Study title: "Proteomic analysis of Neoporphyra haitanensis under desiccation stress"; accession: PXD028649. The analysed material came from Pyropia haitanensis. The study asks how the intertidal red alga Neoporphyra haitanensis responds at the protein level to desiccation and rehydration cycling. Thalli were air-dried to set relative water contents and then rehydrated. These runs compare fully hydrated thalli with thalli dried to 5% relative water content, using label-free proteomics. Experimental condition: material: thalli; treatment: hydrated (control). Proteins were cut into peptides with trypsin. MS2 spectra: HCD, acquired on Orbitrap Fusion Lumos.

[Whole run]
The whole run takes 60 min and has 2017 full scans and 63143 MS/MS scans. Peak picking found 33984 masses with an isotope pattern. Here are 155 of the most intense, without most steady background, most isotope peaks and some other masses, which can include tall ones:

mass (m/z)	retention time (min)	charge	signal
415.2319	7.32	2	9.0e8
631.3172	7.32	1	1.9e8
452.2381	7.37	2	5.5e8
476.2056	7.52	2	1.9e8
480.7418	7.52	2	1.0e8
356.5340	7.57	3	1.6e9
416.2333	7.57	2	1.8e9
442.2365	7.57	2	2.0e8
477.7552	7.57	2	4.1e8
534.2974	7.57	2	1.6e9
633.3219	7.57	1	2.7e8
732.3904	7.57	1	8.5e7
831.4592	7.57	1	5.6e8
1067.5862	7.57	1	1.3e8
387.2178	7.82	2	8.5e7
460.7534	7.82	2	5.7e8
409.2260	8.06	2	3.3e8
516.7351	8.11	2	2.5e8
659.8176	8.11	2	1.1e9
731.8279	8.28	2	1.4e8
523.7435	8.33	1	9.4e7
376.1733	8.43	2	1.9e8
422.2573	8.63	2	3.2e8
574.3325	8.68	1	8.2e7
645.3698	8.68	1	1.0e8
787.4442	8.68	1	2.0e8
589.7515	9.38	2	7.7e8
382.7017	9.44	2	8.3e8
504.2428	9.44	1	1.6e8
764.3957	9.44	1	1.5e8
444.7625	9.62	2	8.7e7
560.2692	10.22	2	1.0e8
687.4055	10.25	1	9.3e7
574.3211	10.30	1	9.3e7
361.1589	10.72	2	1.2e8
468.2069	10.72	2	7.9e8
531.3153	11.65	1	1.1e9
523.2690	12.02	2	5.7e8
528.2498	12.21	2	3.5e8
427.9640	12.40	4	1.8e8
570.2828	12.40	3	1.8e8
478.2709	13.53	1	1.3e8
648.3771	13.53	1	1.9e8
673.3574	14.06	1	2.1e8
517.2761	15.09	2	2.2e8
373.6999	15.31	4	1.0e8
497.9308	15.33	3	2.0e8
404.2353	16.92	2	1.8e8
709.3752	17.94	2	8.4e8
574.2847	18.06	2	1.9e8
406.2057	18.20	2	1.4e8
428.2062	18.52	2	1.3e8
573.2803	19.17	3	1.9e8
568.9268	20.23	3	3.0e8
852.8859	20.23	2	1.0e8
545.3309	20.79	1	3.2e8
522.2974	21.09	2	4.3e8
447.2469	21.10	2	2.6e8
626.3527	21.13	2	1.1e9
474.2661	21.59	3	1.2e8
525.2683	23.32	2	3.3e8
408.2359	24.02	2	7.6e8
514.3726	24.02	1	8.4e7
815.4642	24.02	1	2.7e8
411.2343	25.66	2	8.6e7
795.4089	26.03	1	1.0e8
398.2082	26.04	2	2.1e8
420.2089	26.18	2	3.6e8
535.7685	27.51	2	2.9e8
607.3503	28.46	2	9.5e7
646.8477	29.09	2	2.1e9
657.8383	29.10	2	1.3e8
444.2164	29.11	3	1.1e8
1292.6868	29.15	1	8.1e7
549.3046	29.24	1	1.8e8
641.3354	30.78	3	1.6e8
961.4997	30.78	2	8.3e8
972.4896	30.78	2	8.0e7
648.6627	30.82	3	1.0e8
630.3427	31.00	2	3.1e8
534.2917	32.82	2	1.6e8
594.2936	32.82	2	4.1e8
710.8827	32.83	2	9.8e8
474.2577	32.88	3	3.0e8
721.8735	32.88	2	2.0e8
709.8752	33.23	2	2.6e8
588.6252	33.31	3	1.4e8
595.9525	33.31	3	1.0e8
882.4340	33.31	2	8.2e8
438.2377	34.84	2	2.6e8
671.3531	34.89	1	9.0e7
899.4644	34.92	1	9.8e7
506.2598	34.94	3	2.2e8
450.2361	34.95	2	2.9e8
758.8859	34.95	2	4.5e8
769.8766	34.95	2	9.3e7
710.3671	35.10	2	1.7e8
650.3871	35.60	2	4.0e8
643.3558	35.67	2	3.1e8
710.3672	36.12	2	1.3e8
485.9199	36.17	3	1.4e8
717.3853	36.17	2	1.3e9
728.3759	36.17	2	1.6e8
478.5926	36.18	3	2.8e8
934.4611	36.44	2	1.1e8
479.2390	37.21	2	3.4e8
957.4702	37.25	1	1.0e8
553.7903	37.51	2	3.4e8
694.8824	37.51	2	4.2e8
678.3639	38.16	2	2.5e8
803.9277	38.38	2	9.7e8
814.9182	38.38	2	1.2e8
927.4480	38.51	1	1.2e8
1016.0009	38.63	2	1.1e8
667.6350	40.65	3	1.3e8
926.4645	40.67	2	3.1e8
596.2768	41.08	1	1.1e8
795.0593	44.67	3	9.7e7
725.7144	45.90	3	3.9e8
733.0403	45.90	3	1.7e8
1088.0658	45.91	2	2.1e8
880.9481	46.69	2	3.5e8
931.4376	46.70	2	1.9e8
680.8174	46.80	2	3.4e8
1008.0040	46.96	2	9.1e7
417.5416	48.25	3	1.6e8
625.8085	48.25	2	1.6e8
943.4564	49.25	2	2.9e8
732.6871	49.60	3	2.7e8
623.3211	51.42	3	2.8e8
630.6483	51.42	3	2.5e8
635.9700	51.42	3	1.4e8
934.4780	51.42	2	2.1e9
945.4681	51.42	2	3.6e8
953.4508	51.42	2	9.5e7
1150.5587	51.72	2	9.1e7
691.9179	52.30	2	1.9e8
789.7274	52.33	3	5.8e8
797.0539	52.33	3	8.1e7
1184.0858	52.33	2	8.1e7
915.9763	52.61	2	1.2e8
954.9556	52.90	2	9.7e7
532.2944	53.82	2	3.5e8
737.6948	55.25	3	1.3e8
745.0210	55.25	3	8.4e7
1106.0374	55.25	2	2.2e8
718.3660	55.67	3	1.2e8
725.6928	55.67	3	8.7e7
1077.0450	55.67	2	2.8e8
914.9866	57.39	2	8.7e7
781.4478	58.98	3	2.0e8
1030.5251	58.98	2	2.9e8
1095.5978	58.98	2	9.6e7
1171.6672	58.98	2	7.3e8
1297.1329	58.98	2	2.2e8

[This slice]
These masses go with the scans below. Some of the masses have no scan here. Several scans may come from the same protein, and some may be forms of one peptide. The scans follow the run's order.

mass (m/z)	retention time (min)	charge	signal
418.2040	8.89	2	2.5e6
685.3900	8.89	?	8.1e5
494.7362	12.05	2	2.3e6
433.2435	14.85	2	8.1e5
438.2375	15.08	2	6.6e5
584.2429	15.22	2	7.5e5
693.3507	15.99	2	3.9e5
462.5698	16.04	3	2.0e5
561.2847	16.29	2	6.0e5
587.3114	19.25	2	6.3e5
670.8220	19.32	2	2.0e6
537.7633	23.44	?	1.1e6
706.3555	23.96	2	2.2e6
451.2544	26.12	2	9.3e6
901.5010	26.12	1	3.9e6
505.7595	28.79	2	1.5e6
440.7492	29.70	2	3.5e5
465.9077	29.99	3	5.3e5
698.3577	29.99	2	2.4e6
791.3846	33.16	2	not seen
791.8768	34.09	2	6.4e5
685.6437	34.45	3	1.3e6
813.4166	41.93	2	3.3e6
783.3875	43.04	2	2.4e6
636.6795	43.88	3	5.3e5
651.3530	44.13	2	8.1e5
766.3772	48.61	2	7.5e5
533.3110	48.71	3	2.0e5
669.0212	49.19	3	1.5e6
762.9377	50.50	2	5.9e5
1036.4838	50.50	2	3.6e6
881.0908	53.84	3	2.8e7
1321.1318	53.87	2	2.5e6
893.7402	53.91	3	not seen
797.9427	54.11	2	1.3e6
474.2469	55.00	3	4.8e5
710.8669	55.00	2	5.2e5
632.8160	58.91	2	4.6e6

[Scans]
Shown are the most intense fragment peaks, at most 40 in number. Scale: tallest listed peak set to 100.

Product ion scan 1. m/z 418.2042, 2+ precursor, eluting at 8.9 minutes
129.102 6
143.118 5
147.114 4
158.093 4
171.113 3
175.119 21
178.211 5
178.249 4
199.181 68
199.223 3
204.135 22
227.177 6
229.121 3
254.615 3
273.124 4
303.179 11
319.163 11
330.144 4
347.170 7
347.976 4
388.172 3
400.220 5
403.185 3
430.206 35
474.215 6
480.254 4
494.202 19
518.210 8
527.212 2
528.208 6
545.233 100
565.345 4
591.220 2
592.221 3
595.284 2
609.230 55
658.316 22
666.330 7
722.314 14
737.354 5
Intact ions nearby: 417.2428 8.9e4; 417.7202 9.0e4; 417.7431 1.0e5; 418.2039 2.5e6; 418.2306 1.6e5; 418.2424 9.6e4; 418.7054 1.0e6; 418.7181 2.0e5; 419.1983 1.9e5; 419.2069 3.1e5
Proposed peptides:
  LIDM[Oxidation]GDR - 99%
Peak labels: 158.09 y1-NH3 | 175.12 y1 | 199.18 a2 | 227.18 b2 | 273.12 y2-NH3 | 330.14 y3-NH3 | 347.17 y3 | 430.21 y4-CH4SO | 494.20 y4 | 545.23 y5-CH4SO | 591.22 y5-H2O | 609.23 y5 | 658.32 y6-CH4SO | 722.31 y6

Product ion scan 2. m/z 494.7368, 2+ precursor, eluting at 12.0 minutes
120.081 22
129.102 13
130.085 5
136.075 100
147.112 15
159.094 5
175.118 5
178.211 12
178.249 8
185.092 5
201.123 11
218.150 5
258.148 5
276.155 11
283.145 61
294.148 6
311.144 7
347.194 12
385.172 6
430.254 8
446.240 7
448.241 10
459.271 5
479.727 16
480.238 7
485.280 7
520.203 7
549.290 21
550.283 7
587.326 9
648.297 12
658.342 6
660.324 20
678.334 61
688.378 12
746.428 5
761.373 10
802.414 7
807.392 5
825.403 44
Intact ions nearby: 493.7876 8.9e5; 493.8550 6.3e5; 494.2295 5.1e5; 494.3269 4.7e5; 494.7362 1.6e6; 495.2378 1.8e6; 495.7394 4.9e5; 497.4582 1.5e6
Proposed peptides:
  YFETTAEK - 99%
Peak labels: 120.08 imm F | 129.10 y1-H2O | 130.09 y1-NH3 | 136.08 imm Y | 147.11 y1 | 258.15 y2-H2O | 276.16 y2 | 283.15 a2 | 311.14 b2 | 347.19 y3 | 448.24 y4 | 549.29 y5 | 660.32 y6-H2O | 678.33 y6 | 807.39 y7-H2O | 825.40 y7

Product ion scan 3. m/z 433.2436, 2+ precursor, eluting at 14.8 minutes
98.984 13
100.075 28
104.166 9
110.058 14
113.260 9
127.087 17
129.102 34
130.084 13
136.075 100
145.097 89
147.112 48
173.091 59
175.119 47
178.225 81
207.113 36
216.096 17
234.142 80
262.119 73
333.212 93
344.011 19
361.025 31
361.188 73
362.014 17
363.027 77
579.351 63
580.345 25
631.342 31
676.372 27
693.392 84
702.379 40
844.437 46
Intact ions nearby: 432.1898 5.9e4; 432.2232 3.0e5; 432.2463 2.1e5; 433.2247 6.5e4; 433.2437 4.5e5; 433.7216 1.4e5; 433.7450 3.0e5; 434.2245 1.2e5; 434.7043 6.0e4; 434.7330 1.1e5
Proposed peptides:
  ATNFVVSK - 98%
Peak labels: 129.10 y1-H2O | 130.08 y1-NH3 | 145.10 a2 | 147.11 y1 | 173.09 b2 | 234.14 y2 | 333.21 y3 | 361.19 internal NFV | 579.35 y5 | 676.37 y6-NH3 | 693.39 y6

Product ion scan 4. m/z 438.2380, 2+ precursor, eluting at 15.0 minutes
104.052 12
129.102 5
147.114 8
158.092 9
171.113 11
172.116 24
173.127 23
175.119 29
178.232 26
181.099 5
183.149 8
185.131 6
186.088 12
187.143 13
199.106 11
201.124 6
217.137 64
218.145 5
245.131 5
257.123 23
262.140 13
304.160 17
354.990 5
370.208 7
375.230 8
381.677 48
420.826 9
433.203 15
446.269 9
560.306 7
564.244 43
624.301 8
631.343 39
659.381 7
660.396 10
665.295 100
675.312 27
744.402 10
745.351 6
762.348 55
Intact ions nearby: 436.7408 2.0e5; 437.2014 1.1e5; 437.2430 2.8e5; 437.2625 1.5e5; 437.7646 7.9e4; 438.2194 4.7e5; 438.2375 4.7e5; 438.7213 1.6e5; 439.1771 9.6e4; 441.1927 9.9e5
Proposed peptides:
  MIANAIDK - 99%
Peak labels: 104.05 imm M | 129.10 y1-H2O | 147.11 y1 | 217.14 a2 | 245.13 b2 | 257.12 internal ANA | 262.14 y2 | 370.21 internal IANA | 375.23 y3 | 446.27 y4 | 560.31 y5 | 631.34 y6

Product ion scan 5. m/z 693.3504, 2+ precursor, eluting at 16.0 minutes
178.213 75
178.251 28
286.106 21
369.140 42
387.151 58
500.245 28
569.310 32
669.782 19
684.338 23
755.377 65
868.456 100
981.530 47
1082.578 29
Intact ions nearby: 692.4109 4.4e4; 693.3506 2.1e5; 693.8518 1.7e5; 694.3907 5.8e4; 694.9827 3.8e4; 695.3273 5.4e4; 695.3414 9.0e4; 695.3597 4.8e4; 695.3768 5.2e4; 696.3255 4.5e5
Proposed peptides:
  DSTTIIADGHEVK - 99%
Peak labels: 286.11 b3-H2O | 387.15 b4-H2O | 500.25 b5-H2O | 569.31 y5 | 684.34 y6 | 755.38 y7 | 868.46 y8 | 981.53 y9 | 1082.58 y10

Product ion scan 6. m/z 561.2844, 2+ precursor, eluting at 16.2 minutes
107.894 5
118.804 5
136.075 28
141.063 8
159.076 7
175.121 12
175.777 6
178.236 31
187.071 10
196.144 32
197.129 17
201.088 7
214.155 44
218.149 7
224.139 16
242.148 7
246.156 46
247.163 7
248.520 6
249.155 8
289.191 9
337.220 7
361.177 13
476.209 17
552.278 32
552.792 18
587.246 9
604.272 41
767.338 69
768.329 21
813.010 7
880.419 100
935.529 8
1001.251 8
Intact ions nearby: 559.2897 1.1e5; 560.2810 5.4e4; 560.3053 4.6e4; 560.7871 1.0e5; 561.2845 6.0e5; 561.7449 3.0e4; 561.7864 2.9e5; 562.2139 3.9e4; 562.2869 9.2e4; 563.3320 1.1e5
Proposed peptides:
  QILYQDDAR - 99%
Peak labels: 136.08 imm Y | 159.08 internal DA-CO | 175.12 y1 | 187.07 internal DA | 214.16 a2 | 224.14 b2-H2O | 242.15 b2 | 246.16 y2 | 337.22 b3-H2O | 361.18 y3 | 476.21 y4 | 552.28 parent-H2O 2+ | 587.25 y5-NH3 | 604.27 y5 | 767.34 y6 | 880.42 y7

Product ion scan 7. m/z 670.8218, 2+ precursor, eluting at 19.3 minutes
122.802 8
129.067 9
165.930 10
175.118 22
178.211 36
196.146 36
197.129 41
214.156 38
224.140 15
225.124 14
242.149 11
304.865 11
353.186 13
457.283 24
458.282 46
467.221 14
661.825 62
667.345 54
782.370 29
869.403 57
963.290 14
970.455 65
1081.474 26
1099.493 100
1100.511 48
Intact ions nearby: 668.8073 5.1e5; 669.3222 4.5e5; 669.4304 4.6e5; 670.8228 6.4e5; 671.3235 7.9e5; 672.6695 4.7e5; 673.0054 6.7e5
Proposed peptides:
  QIETSDSLYER - 99%
Peak labels: 175.12 y1 | 214.16 a2 | 224.14 b2-H2O | 225.12 b2-NH3 | 242.15 b2 | 353.19 b3-H2O | 467.22 y3 | 661.83 parent-H2O 2+ | 667.35 y5 | 782.37 y6 | 869.40 y7 | 970.46 y8 | 1081.47 y9-H2O | 1099.49 y9

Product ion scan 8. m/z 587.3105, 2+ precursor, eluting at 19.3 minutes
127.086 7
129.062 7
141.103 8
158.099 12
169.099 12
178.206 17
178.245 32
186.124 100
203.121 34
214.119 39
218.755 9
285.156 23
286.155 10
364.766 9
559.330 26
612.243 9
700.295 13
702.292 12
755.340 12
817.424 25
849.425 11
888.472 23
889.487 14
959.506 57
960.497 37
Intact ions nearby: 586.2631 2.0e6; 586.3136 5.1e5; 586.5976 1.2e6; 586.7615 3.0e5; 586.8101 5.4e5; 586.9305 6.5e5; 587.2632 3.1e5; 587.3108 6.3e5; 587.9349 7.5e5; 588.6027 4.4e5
Proposed peptides:
  NVAAGSNPMAIK isolated at M+1 - 80%
  anything else - 20%
Peak labels: 186.12 a2 | 214.12 b2 | 285.16 b3 | 559.33 y5 | 817.42 y8 | 888.47 y9 | 959.51 y10

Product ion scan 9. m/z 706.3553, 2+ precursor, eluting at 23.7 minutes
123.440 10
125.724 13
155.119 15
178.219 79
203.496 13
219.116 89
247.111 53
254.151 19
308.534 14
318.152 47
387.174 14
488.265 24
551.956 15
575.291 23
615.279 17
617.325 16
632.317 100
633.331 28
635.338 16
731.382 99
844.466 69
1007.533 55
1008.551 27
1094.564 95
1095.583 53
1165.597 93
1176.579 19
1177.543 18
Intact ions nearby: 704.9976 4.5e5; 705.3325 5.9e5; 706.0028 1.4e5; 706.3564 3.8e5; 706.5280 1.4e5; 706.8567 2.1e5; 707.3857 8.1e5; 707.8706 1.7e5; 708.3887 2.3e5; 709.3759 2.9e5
Proposed peptides:
  M[Oxidation]VASYLVGSGAGGAR - 99%
Peak labels: 219.12 a2 | 247.11 b2 | 254.15 b3-CH4SO | 318.15 b3 | 387.17 b4-H2O | 488.27 y6 | 575.29 y7 | 615.28 y8-NH3 | 632.32 y8 | 731.38 y9 | 844.47 y10 | 1007.53 y11 | 1094.56 y12 | 1165.60 y13

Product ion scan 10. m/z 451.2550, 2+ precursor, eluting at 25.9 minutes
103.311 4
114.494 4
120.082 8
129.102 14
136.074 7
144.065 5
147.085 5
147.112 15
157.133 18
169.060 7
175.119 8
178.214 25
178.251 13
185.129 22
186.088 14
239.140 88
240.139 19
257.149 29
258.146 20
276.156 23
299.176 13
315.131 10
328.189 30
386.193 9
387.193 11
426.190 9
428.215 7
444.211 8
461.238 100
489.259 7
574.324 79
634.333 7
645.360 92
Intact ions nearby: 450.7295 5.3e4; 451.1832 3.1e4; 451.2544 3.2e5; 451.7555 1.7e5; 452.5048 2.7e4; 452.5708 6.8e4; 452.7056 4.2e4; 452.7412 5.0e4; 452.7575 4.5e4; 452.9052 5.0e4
Proposed peptides:
  [Acetyl]-TIAIGQEK - 99%
Peak labels: 129.10 y1-H2O | 144.07 b1 | 147.11 y1 | 157.13 internal IA-CO | 185.13 internal IA | 186.09 internal GQ | 239.14 b2-H2O | 257.15 b2 | 258.15 y2-H2O | 276.16 y2 | 315.13 internal GQE | 328.19 b3 | 387.19 y3-NH3 | 428.22 internal IGQE | 444.21 y4-NH3 | 461.24 y4 | 574.32 y5 | 645.36 y6

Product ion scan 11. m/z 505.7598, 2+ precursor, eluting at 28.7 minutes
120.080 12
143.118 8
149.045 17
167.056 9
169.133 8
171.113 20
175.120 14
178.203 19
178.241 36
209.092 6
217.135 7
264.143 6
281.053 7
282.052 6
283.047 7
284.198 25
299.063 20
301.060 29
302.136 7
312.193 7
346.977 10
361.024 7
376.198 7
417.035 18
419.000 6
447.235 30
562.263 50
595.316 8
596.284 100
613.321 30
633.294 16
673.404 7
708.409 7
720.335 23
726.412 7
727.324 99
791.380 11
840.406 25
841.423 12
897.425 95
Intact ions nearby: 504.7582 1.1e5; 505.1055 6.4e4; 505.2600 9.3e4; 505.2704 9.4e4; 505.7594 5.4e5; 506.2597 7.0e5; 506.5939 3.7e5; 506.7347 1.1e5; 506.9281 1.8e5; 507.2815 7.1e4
Proposed peptides:
  IGLMGYNSR - 99%
Peak labels: 143.12 a2 | 171.11 b2 | 175.12 y1 | 284.20 b3 | 376.20 y3 | 596.28 y5 | 727.32 y6 | 840.41 y7 | 897.43 y8

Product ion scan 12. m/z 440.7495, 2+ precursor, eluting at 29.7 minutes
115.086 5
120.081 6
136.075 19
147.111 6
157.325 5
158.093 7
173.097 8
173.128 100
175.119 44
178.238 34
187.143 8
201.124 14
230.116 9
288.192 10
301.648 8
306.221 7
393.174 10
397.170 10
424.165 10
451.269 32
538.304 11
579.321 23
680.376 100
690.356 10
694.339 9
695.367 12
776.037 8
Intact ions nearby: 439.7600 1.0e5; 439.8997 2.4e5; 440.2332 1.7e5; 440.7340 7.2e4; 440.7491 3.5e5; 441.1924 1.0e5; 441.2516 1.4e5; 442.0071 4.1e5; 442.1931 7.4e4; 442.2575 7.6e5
Proposed peptides:
  SLTQYLR - 75%
  anything else - 25%
Peak labels: 136.08 imm Y | 158.09 y1-NH3 | 173.13 a2 | 175.12 y1 | 201.12 b2 | 230.12 internal TQ | 451.27 y3 | 579.32 y4 | 680.38 y5

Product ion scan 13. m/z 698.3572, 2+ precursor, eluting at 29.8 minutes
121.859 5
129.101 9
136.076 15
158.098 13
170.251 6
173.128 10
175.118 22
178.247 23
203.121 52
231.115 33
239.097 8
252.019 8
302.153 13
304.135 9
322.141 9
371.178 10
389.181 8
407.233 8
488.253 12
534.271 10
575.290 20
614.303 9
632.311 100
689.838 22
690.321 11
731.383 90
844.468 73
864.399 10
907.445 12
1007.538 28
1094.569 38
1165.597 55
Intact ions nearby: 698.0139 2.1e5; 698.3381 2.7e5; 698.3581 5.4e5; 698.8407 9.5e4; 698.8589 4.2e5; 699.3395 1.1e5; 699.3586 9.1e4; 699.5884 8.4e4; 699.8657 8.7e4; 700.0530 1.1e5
Compared with scan 9, the neutral mass is about 16.00 Da lighter. The peaks in common include that scan's y6, y7, y8, y9, y10, y11, y12 and y13. Moved by the same mass: scan 9's b2 to 231.12, b3 to 302.15.
Proposed peptides:
  MVASYLVGSGAGGAR - 99%
Peak labels: 136.08 imm Y | 175.12 y1 | 203.12 a2 | 231.12 b2 | 302.15 b3 | 322.14 internal ASY | 371.18 b4-H2O | 389.18 b4 | 488.25 y6 | 575.29 y7 | 614.30 y8-H2O | 632.31 y8 | 689.84 parent-NH3 2+ | 731.38 y9 | 844.47 y10 | 1007.54 y11 | 1094.57 y12 | 1165.60 y13

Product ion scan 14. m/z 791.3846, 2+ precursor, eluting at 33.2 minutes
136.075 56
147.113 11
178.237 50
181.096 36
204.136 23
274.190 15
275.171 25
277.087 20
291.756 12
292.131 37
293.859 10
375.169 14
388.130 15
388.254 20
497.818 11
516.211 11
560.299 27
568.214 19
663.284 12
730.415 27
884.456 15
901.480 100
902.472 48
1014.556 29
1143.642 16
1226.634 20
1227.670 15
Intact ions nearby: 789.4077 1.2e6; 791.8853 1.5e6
Proposed peptides:
  YQM[Oxidation]EIGNGLGDLAGK - 99%
Peak labels: 136.08 imm Y | 147.11 y1 | 204.14 y2 | 275.17 y3 | 277.09 internal M[Oxidation]E | 292.13 b2 | 375.17 b3-CH4SO | 388.25 y4 | 560.30 y6 | 568.21 b4 | 663.28 b5-H2O | 730.42 y8 | 884.46 y10-NH3 | 901.48 y10 | 1014.56 y11 | 1226.63 y13-CH4SO

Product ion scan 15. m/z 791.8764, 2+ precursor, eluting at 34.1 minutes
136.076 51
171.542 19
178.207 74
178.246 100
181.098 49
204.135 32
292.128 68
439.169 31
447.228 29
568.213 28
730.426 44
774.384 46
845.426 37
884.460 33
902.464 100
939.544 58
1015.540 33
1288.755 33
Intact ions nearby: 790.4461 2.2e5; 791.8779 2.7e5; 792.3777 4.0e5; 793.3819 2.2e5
Relative to scan 14, the neutral mass is about 0.98 Da heavier. The peaks in common include scan 14's b2, b4 and y2. Shifted by that mass: that scan's y10 to 902.46, y11 to 1015.54.
Proposed peptides:
  YQM[Oxidation]EIGN[Deamidated]GLGDLAGK - 75%
  anything else - 25%
Peak labels: 136.08 imm Y | 204.14 y2 | 292.13 b2 | 439.17 b3 | 568.21 b4 | 845.43 y9 | 884.46 y10-H2O | 902.46 y10 | 1015.54 y11

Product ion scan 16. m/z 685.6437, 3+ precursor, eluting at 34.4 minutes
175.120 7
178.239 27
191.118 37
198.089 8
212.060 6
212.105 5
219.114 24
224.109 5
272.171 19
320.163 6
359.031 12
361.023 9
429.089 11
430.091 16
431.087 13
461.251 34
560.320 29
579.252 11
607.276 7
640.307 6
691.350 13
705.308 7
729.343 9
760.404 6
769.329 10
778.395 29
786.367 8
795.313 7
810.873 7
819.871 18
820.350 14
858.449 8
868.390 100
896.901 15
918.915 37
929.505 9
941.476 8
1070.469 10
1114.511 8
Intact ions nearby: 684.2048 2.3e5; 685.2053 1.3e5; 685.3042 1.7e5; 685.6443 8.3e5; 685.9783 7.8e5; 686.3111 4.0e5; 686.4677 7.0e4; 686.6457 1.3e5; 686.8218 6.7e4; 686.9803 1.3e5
Proposed peptides:
  AFTPTQSEETYSMVTANR plus a sodium ion in place of a proton (+21.982 Da), site not determined - 90%
Peak labels: 175.12 y1 | 191.12 a2 | 219.11 b2 | 320.16 b3 | 461.25 y4 | 560.32 y5 | 705.31 y12 2+ | 778.40 y7 | 819.87 y14 2+ | 868.39 y15 2+ | 918.92 y16 2+

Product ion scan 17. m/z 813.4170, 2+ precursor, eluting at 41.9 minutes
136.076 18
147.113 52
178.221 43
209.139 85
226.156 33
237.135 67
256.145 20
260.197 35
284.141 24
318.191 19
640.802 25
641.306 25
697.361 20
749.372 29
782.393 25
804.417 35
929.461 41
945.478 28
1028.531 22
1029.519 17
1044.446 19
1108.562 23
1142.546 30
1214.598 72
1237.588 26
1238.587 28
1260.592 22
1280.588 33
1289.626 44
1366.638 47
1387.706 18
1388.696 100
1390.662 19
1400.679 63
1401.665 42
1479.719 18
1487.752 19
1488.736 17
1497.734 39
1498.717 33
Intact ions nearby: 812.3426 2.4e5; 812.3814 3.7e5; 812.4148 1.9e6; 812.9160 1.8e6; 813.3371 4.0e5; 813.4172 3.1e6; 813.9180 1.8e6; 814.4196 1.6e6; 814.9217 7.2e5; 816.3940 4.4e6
Proposed peptides: unidentified

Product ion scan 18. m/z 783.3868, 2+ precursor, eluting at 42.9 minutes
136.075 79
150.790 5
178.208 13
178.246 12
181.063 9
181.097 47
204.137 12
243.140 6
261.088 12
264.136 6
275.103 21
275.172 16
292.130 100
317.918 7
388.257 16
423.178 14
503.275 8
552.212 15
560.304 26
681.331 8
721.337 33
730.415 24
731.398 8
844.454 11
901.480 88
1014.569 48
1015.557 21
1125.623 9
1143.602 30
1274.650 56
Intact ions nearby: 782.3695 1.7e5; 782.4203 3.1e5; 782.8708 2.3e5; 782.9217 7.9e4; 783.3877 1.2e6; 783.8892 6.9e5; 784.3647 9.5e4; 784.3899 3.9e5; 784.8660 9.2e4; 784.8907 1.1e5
Against scan 14, this peptide measures about 16.00 Da lighter. Shared peaks include that scan's b2, y2, y3, y4, y6, y8, y10 and y11. Moved by the same mass: scan 14's b4 to 552.21.
Proposed peptides:
  YQMEIGNGLGDLAGK - 99%
Peak labels: 136.08 imm Y | 204.14 y2 | 264.14 a2 | 275.10 b2-NH3 | 275.17 y3 | 292.13 b2 | 388.26 y4 | 423.18 b3 | 503.28 y5 | 552.21 b4 | 560.30 y6 | 730.42 y8 | 844.45 y9 | 901.48 y10 | 1014.57 y11 | 1143.60 y12 | 1274.65 y13

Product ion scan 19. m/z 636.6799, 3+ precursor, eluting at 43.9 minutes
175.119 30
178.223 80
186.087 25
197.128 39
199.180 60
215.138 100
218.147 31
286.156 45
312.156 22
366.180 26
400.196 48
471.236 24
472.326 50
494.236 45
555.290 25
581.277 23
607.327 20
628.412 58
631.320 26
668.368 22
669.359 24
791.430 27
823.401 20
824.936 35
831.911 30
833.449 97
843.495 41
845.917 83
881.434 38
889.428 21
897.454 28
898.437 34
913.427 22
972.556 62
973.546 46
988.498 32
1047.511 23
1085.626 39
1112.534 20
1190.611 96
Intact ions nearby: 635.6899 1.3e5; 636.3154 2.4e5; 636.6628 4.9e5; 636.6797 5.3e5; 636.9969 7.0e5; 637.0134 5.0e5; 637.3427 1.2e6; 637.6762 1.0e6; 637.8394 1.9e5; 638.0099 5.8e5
Proposed peptides:
  EISLENHIENTGVALIR - 90%
Peak labels: 175.12 y1 | 215.14 a2 | 312.16 b3-H2O | 472.33 y4 | 494.24 internal LENH | 581.28 b10-H2O 2+ | 628.41 y6 | 823.40 b7 | 824.94 y15-NH3 2+ | 833.45 y15 2+ | 843.50 y8 | 972.56 y9 | 1047.51 b9-H2O | 1085.63 y10

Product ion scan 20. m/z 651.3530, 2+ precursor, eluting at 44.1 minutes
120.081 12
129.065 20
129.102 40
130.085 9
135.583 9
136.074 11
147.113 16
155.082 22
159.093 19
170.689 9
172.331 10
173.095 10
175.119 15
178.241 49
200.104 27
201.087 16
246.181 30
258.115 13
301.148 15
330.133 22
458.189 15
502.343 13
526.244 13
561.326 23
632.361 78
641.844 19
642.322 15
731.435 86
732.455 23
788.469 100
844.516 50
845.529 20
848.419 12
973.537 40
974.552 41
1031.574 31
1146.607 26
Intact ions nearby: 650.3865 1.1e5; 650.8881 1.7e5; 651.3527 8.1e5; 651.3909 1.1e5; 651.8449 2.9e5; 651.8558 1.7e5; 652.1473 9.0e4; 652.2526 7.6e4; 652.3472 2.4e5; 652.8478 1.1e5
Proposed peptides:
  AGAEELVASLDVK - 99%
Peak labels: 129.07 b2 | 129.10 y1-H2O | 130.09 y1-NH3 | 147.11 y1 | 200.10 b3 | 201.09 internal AE | 246.18 y2 | 458.19 b5 | 561.33 y5 | 632.36 y6 | 731.44 y7 | 844.52 y8

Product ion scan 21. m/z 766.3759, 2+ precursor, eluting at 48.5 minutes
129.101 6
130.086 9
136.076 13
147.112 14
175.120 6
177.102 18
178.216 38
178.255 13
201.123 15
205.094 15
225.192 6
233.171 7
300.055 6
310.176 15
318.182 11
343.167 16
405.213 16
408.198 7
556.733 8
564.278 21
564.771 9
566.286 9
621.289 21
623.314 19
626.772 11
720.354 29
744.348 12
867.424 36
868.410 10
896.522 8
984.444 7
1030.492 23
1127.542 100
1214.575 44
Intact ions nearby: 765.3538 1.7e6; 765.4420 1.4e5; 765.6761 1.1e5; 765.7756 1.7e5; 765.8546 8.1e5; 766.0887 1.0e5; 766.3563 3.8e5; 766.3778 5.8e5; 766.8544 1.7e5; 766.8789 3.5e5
Proposed peptides:
  GFISPYFVTDTER - 99%
Peak labels: 136.08 imm Y | 175.12 y1 | 177.10 a2 | 201.12 internal IS | 205.09 b2 | 318.18 b3 | 405.21 b4 | 564.28 y9 2+ | 621.29 y5 | 720.35 y6 | 867.42 y7 | 1030.49 y8 | 1127.54 b10 | 1214.58 y10

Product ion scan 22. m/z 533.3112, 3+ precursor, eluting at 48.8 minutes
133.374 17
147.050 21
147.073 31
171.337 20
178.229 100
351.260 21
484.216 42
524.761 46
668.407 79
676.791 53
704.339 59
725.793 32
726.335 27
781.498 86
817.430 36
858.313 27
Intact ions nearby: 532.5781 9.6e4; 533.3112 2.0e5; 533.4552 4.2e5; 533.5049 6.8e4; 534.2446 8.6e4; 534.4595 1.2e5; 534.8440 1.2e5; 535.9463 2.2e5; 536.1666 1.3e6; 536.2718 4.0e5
Proposed peptides:
  TSRPLLIIAEDIEK - 60%
  anything else - 40%
Peak labels: 668.41 b6 | 704.34 y6 | 781.50 b7 | 817.43 y7

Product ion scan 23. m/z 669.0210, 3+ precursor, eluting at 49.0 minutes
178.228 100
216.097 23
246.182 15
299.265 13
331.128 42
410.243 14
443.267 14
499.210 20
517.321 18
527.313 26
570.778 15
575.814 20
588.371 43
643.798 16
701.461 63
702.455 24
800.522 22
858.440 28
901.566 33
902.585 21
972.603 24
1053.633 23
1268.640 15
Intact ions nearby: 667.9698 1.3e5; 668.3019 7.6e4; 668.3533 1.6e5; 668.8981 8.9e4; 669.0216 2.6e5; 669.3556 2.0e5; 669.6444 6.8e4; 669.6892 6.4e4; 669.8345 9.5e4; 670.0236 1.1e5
Proposed peptides:
  TNDVAGDGTTTATVLASAIVK - 90%
Peak labels: 216.10 b2 | 246.18 y2 | 331.13 b3 | 588.37 y6 | 701.46 y7 | 800.52 y8 | 901.57 y9 | 972.60 y10

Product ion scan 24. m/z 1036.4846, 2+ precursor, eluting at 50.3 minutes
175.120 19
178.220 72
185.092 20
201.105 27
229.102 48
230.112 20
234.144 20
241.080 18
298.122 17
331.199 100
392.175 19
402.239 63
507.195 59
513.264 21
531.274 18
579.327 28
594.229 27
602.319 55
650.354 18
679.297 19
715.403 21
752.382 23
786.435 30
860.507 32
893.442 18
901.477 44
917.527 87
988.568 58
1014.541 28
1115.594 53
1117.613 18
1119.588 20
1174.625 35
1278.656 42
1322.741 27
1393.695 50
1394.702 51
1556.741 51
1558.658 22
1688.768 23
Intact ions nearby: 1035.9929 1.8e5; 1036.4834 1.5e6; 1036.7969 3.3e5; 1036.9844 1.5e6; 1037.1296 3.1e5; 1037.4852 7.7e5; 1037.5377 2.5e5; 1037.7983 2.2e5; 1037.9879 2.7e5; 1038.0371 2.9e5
Proposed peptides: unidentified

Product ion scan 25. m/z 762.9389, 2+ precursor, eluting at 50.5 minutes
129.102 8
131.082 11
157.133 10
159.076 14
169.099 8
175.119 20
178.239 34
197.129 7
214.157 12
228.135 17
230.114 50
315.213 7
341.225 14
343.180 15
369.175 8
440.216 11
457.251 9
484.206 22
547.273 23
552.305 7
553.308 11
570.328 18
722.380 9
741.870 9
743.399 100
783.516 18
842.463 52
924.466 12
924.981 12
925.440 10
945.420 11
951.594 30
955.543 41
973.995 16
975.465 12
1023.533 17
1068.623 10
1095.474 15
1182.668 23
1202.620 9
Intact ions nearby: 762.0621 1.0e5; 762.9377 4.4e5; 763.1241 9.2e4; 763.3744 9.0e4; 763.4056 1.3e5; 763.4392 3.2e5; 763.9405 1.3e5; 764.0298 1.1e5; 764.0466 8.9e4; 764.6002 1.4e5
Proposed peptides:
  SAAINLIVPVGDDIK - 99%
Peak labels: 129.10 y1-H2O | 131.08 a2 | 159.08 b2 | 197.13 internal VP | 228.14 internal IN | 230.11 b3 | 369.18 internal PVGD | 440.22 b5-NH3 | 484.21 internal PVGDD | 547.27 y5 | 552.31 b6-H2O | 553.31 b6-NH3 | 570.33 b6 | 743.40 y7 | 842.46 y8 | 955.54 y9 | 1068.62 y10 | 1182.67 y11

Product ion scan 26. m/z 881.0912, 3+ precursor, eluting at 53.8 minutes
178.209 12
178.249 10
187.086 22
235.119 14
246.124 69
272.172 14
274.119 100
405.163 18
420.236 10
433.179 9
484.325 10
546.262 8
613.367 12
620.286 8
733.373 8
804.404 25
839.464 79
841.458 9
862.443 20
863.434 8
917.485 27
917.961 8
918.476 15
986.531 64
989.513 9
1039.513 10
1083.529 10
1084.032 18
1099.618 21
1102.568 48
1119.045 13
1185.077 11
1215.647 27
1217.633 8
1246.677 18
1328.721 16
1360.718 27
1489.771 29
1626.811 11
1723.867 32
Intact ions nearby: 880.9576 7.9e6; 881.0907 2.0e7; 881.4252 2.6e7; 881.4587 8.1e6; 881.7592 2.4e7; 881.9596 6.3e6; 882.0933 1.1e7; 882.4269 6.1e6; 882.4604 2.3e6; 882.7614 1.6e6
Proposed peptides:
  SWMAAQDQPHENFIFPEEVLPR - 99%
Peak labels: 235.12 internal PH | 246.12 a2 | 272.17 y2 | 274.12 b2 | 405.16 b3 | 420.24 y7 2+ | 484.33 y4 | 613.37 y5 | 839.46 y7 | 862.44 y14 2+ | 917.96 y15-NH3 2+ | 986.53 y8 | 1039.51 y17-NH3 2+ | 1083.53 y18 2+ | 1084.03 y18 2+ 13C | 1099.62 y9 | 1119.05 y19 2+ | 1246.68 y10 | 1360.72 y11 | 1489.77 y12 | 1626.81 y13 | 1723.87 y14
Looks chimeric with: MTAELINAIAIEQGMR (2+, m/z 880.96): 433.18 b4 | 546.26 b5 | 620.29 y5 | 804.40 y7 | 917.49 y8 | 1102.57 y10 | 1215.65 y11

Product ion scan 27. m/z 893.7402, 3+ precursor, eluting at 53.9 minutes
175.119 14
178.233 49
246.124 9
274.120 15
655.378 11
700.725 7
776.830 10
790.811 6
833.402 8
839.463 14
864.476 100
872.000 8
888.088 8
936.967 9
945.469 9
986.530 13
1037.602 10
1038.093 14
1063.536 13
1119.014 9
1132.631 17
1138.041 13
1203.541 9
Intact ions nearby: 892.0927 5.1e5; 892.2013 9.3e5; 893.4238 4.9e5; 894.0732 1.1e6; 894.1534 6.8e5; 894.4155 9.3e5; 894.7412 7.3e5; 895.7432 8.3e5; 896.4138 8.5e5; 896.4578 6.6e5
Proposed peptides:
  SWMAAQDQPHENFIFPEEVLPR + a calcium ion in place of two protons (+37.947 Da) (site open) - 40%
  anything else - 60%
Peak labels: 175.12 y1 | 246.12 a2 | 274.12 b2 | 790.81 b13 2+ | 839.46 y7 | 986.53 y8 | 1138.04 y19 2+ | 1203.54 y20 2+

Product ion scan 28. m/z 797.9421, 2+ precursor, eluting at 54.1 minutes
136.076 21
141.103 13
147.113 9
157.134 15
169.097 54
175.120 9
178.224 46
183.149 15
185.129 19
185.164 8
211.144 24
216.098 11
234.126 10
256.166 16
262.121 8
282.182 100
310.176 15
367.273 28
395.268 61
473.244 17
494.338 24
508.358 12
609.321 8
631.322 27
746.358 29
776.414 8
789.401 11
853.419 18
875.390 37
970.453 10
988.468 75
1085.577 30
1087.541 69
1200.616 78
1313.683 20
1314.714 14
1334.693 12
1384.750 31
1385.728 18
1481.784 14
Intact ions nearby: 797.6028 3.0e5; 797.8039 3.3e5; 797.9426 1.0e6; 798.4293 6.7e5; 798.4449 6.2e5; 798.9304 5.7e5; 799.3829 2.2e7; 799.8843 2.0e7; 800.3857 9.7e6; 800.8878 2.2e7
Proposed peptides:
  IPAILVLEDGTYYK - 99%
Peak labels: 136.08 imm Y | 141.10 internal PA-CO | 147.11 y1 | 157.13 internal AI-CO | 169.10 internal PA | 183.15 a2 | 185.13 internal AI | 211.14 b2 | 282.18 b3 | 310.18 y2 | 367.27 a4 | 395.27 b4 | 473.24 y3 | 494.34 internal PAILV | 508.36 b5 | 875.39 y7 | 970.45 y8-H2O | 988.47 y8 | 1087.54 y9 | 1200.62 y10 | 1313.68 y11 | 1384.75 y12 | 1481.78 y13

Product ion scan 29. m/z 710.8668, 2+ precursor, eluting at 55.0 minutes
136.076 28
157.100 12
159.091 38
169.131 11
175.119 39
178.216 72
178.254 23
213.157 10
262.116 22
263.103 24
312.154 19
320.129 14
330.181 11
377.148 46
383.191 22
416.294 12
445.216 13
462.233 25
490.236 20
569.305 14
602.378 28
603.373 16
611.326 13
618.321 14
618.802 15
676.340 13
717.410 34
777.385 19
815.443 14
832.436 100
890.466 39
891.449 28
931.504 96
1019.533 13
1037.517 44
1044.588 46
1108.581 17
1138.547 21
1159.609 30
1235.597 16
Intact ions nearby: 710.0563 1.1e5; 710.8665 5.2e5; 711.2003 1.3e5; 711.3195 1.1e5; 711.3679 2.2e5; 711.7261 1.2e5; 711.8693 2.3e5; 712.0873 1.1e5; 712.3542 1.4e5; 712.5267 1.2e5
Proposed peptides:
  GGFDLVDDWLKR - 99%
Peak labels: 159.09 imm W | 175.12 y1 | 262.12 b3 | 263.10 internal FD | 377.15 b4 | 416.29 y3 | 462.23 a5 | 490.24 b5 | 602.38 y4 | 717.41 y5 | 832.44 y6 | 931.50 y7 | 1044.59 y8 | 1159.61 y9

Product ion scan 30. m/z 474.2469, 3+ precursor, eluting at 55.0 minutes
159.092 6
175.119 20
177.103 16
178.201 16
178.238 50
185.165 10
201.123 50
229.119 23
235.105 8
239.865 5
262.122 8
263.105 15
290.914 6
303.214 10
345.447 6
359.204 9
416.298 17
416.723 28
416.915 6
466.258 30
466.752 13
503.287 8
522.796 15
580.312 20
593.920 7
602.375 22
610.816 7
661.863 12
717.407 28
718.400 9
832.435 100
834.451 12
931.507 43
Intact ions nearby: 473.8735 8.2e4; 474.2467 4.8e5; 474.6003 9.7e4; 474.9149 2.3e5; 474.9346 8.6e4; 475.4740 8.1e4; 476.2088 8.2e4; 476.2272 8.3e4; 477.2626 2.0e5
The same neutral mass as scan 29, in a different charge state and at about the same time. Recurring here: scan 29's b3, y1, y3, y4, y5, y6 and y7.
Proposed peptides:
  GGFDLVDDWLKR - 99%
Peak labels: 159.09 imm W | 175.12 y1 | 201.12 internal DL-CO | 229.12 internal DL | 262.12 b3 | 263.11 internal FD | 303.21 y2 | 359.20 y5 2+ | 416.30 y3 | 416.72 y6 2+ | 466.26 y7 2+ | 522.80 y8 2+ | 580.31 y9 2+ | 602.38 y4 | 717.41 y5 | 832.44 y6 | 931.51 y7

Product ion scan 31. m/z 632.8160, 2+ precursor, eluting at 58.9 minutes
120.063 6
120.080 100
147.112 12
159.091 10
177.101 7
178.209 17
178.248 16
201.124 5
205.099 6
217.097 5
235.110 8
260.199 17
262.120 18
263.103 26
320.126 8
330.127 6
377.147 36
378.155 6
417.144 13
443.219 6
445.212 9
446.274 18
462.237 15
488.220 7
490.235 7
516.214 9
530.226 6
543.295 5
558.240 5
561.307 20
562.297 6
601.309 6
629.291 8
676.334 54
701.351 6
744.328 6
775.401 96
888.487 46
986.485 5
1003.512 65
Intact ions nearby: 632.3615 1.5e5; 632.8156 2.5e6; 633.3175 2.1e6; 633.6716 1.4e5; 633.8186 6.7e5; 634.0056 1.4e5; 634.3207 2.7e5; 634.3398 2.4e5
Relative to scan 30, this peptide measures about 156.10 Da lighter. Shared peaks include scan 30's b3. Moved by the same mass: that scan's y2 to 147.11 (y1 here), y3 to 260.20 (y2 here), y4 to 446.27 (y3 here), y5 to 561.31 (y4 here), y6 to 676.33 (y5 here).
Proposed peptides:
  GGFDLVDDWLK - 99%
Peak labels: 120.08 imm F | 147.11 y1 | 159.09 imm W | 177.10 internal GF-CO | 205.10 internal GF | 235.11 internal FD-CO | 260.20 y2 | 262.12 b3 | 263.10 internal FD | 320.13 internal GFD | 377.15 b4 | 417.14 internal DDW | 443.22 internal DLVD | 446.27 y3 | 462.24 a5 | 490.24 b5 | 516.21 internal VDDW | 530.23 internal DDWL | 543.30 y4-H2O | 561.31 y4 | 676.33 y5 | 775.40 y6 | 888.49 y7 | 986.49 y8-NH3 | 1003.51 y8

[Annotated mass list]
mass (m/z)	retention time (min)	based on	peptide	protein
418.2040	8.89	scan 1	LIDM[Oxidation]GDR	Uncharacterized protein (A0ACC3C3F5)
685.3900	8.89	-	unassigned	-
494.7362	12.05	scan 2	YFETTAEK	Uncharacterized protein (A0ACC3C238)
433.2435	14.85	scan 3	ATNFVVSK	groEL
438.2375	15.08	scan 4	MIANAIDK	a variant or close relative of groEL
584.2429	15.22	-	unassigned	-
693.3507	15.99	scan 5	DSTTIIADGHEVK	a variant or close relative of groEL
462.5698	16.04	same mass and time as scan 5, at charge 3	DSTTIIADGHEVK	a variant or close relative of groEL
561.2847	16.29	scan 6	QILYQDDAR	groEL
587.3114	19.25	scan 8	NVAAGSNPMAIK isolated at M+1 (uncertain)	groEL, if the peptide is right
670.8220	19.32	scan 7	QIETSDSLYER	groEL
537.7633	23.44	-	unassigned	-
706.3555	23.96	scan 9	M[Oxidation]VASYLVGSGAGGAR	Uncharacterized protein (A0ACC3C3F5)
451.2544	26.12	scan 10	[Acetyl]-TIAIGQEK	psbD
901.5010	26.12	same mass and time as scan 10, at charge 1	[Acetyl]-TIAIGQEK	psbD
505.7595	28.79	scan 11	IGLMGYNSR	Uncharacterized protein (A0ACC3C3F5)
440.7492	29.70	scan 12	SLTQYLR (uncertain)	carA, if the peptide is right
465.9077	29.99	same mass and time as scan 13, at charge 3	MVASYLVGSGAGGAR	Uncharacterized protein (A0ACC3C3F5)
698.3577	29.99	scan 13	MVASYLVGSGAGGAR	Uncharacterized protein (A0ACC3C3F5)
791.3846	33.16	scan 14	YQM[Oxidation]EIGNGLGDLAGK	Uncharacterized protein (A0ACC3C3F5)
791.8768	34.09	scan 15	YQM[Oxidation]EIGN[Deamidated]GLGDLAGK (uncertain)	Uncharacterized protein (A0ACC3C3F5), if the peptide is right
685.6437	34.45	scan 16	AFTPTQSEETYSMVTANR and a sodium ion in place of a proton (+21.982 Da), position not fixed by the fragments	psbD
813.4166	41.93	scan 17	unassigned	-
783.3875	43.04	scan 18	YQMEIGNGLGDLAGK	Uncharacterized protein (A0ACC3C3F5)
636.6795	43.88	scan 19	EISLENHIENTGVALIR	groEL
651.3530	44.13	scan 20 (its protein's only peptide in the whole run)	AGAEELVASLDVK	Uncharacterized protein (A0ACC3BQ26) (rests on one peptide)
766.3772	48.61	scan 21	GFISPYFVTDTER	groEL
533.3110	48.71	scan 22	TSRPLLIIAEDIEK (uncertain)	groEL, if the peptide is right
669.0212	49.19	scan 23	TNDVAGDGTTTATVLASAIVK	groEL
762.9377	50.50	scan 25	SAAINLIVPVGDDIK	Uncharacterized protein (A0ACC3BXW7)
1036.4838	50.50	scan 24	unassigned	-
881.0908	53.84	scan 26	SWMAAQDQPHENFIFPEEVLPR	psbD
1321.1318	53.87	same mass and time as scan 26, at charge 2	SWMAAQDQPHENFIFPEEVLPR	psbD
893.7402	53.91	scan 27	SWMAAQDQPHENFIFPEEVLPR with a calcium ion in place of two protons (+37.947 Da) (unlocalised) (only a guess)	psbD, if the peptide is right
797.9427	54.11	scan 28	IPAILVLEDGTYYK	carA
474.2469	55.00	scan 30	GGFDLVDDWLKR	psbD
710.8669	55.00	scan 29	GGFDLVDDWLKR	psbD
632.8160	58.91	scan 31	GGFDLVDDWLK	psbD

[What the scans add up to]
- Scans 1, 9, 11, 13, 14 and 18: 4 peptides of Uncharacterized protein (I4F81_007035, A0ACC3C3F5, Pyropia yezoensis). These scans cover residues 122-128, 256-270, 354-368 and 372-380 of its 405 residues. Scan 15 may belong here too.
- Scans 3, 4, 5, 6, 7, 19, 21 and 23: 8 peptides of Chaperonin GroEL, chloroplastic (groEL, Q1XDD8, Pyropia yezoensis) or of its close relatives. Scans 8 and 22 may belong here too.
- Scans 10, 16, 26, 29, 30 and 31: 5 peptides of Photosystem II D2 protein (psbD, Q1XDD0, Pyropia yezoensis). These scans cover residues 2-9, 12-23, 233-250 and 326-347 of its 351 residues. Scan 27 may belong here too.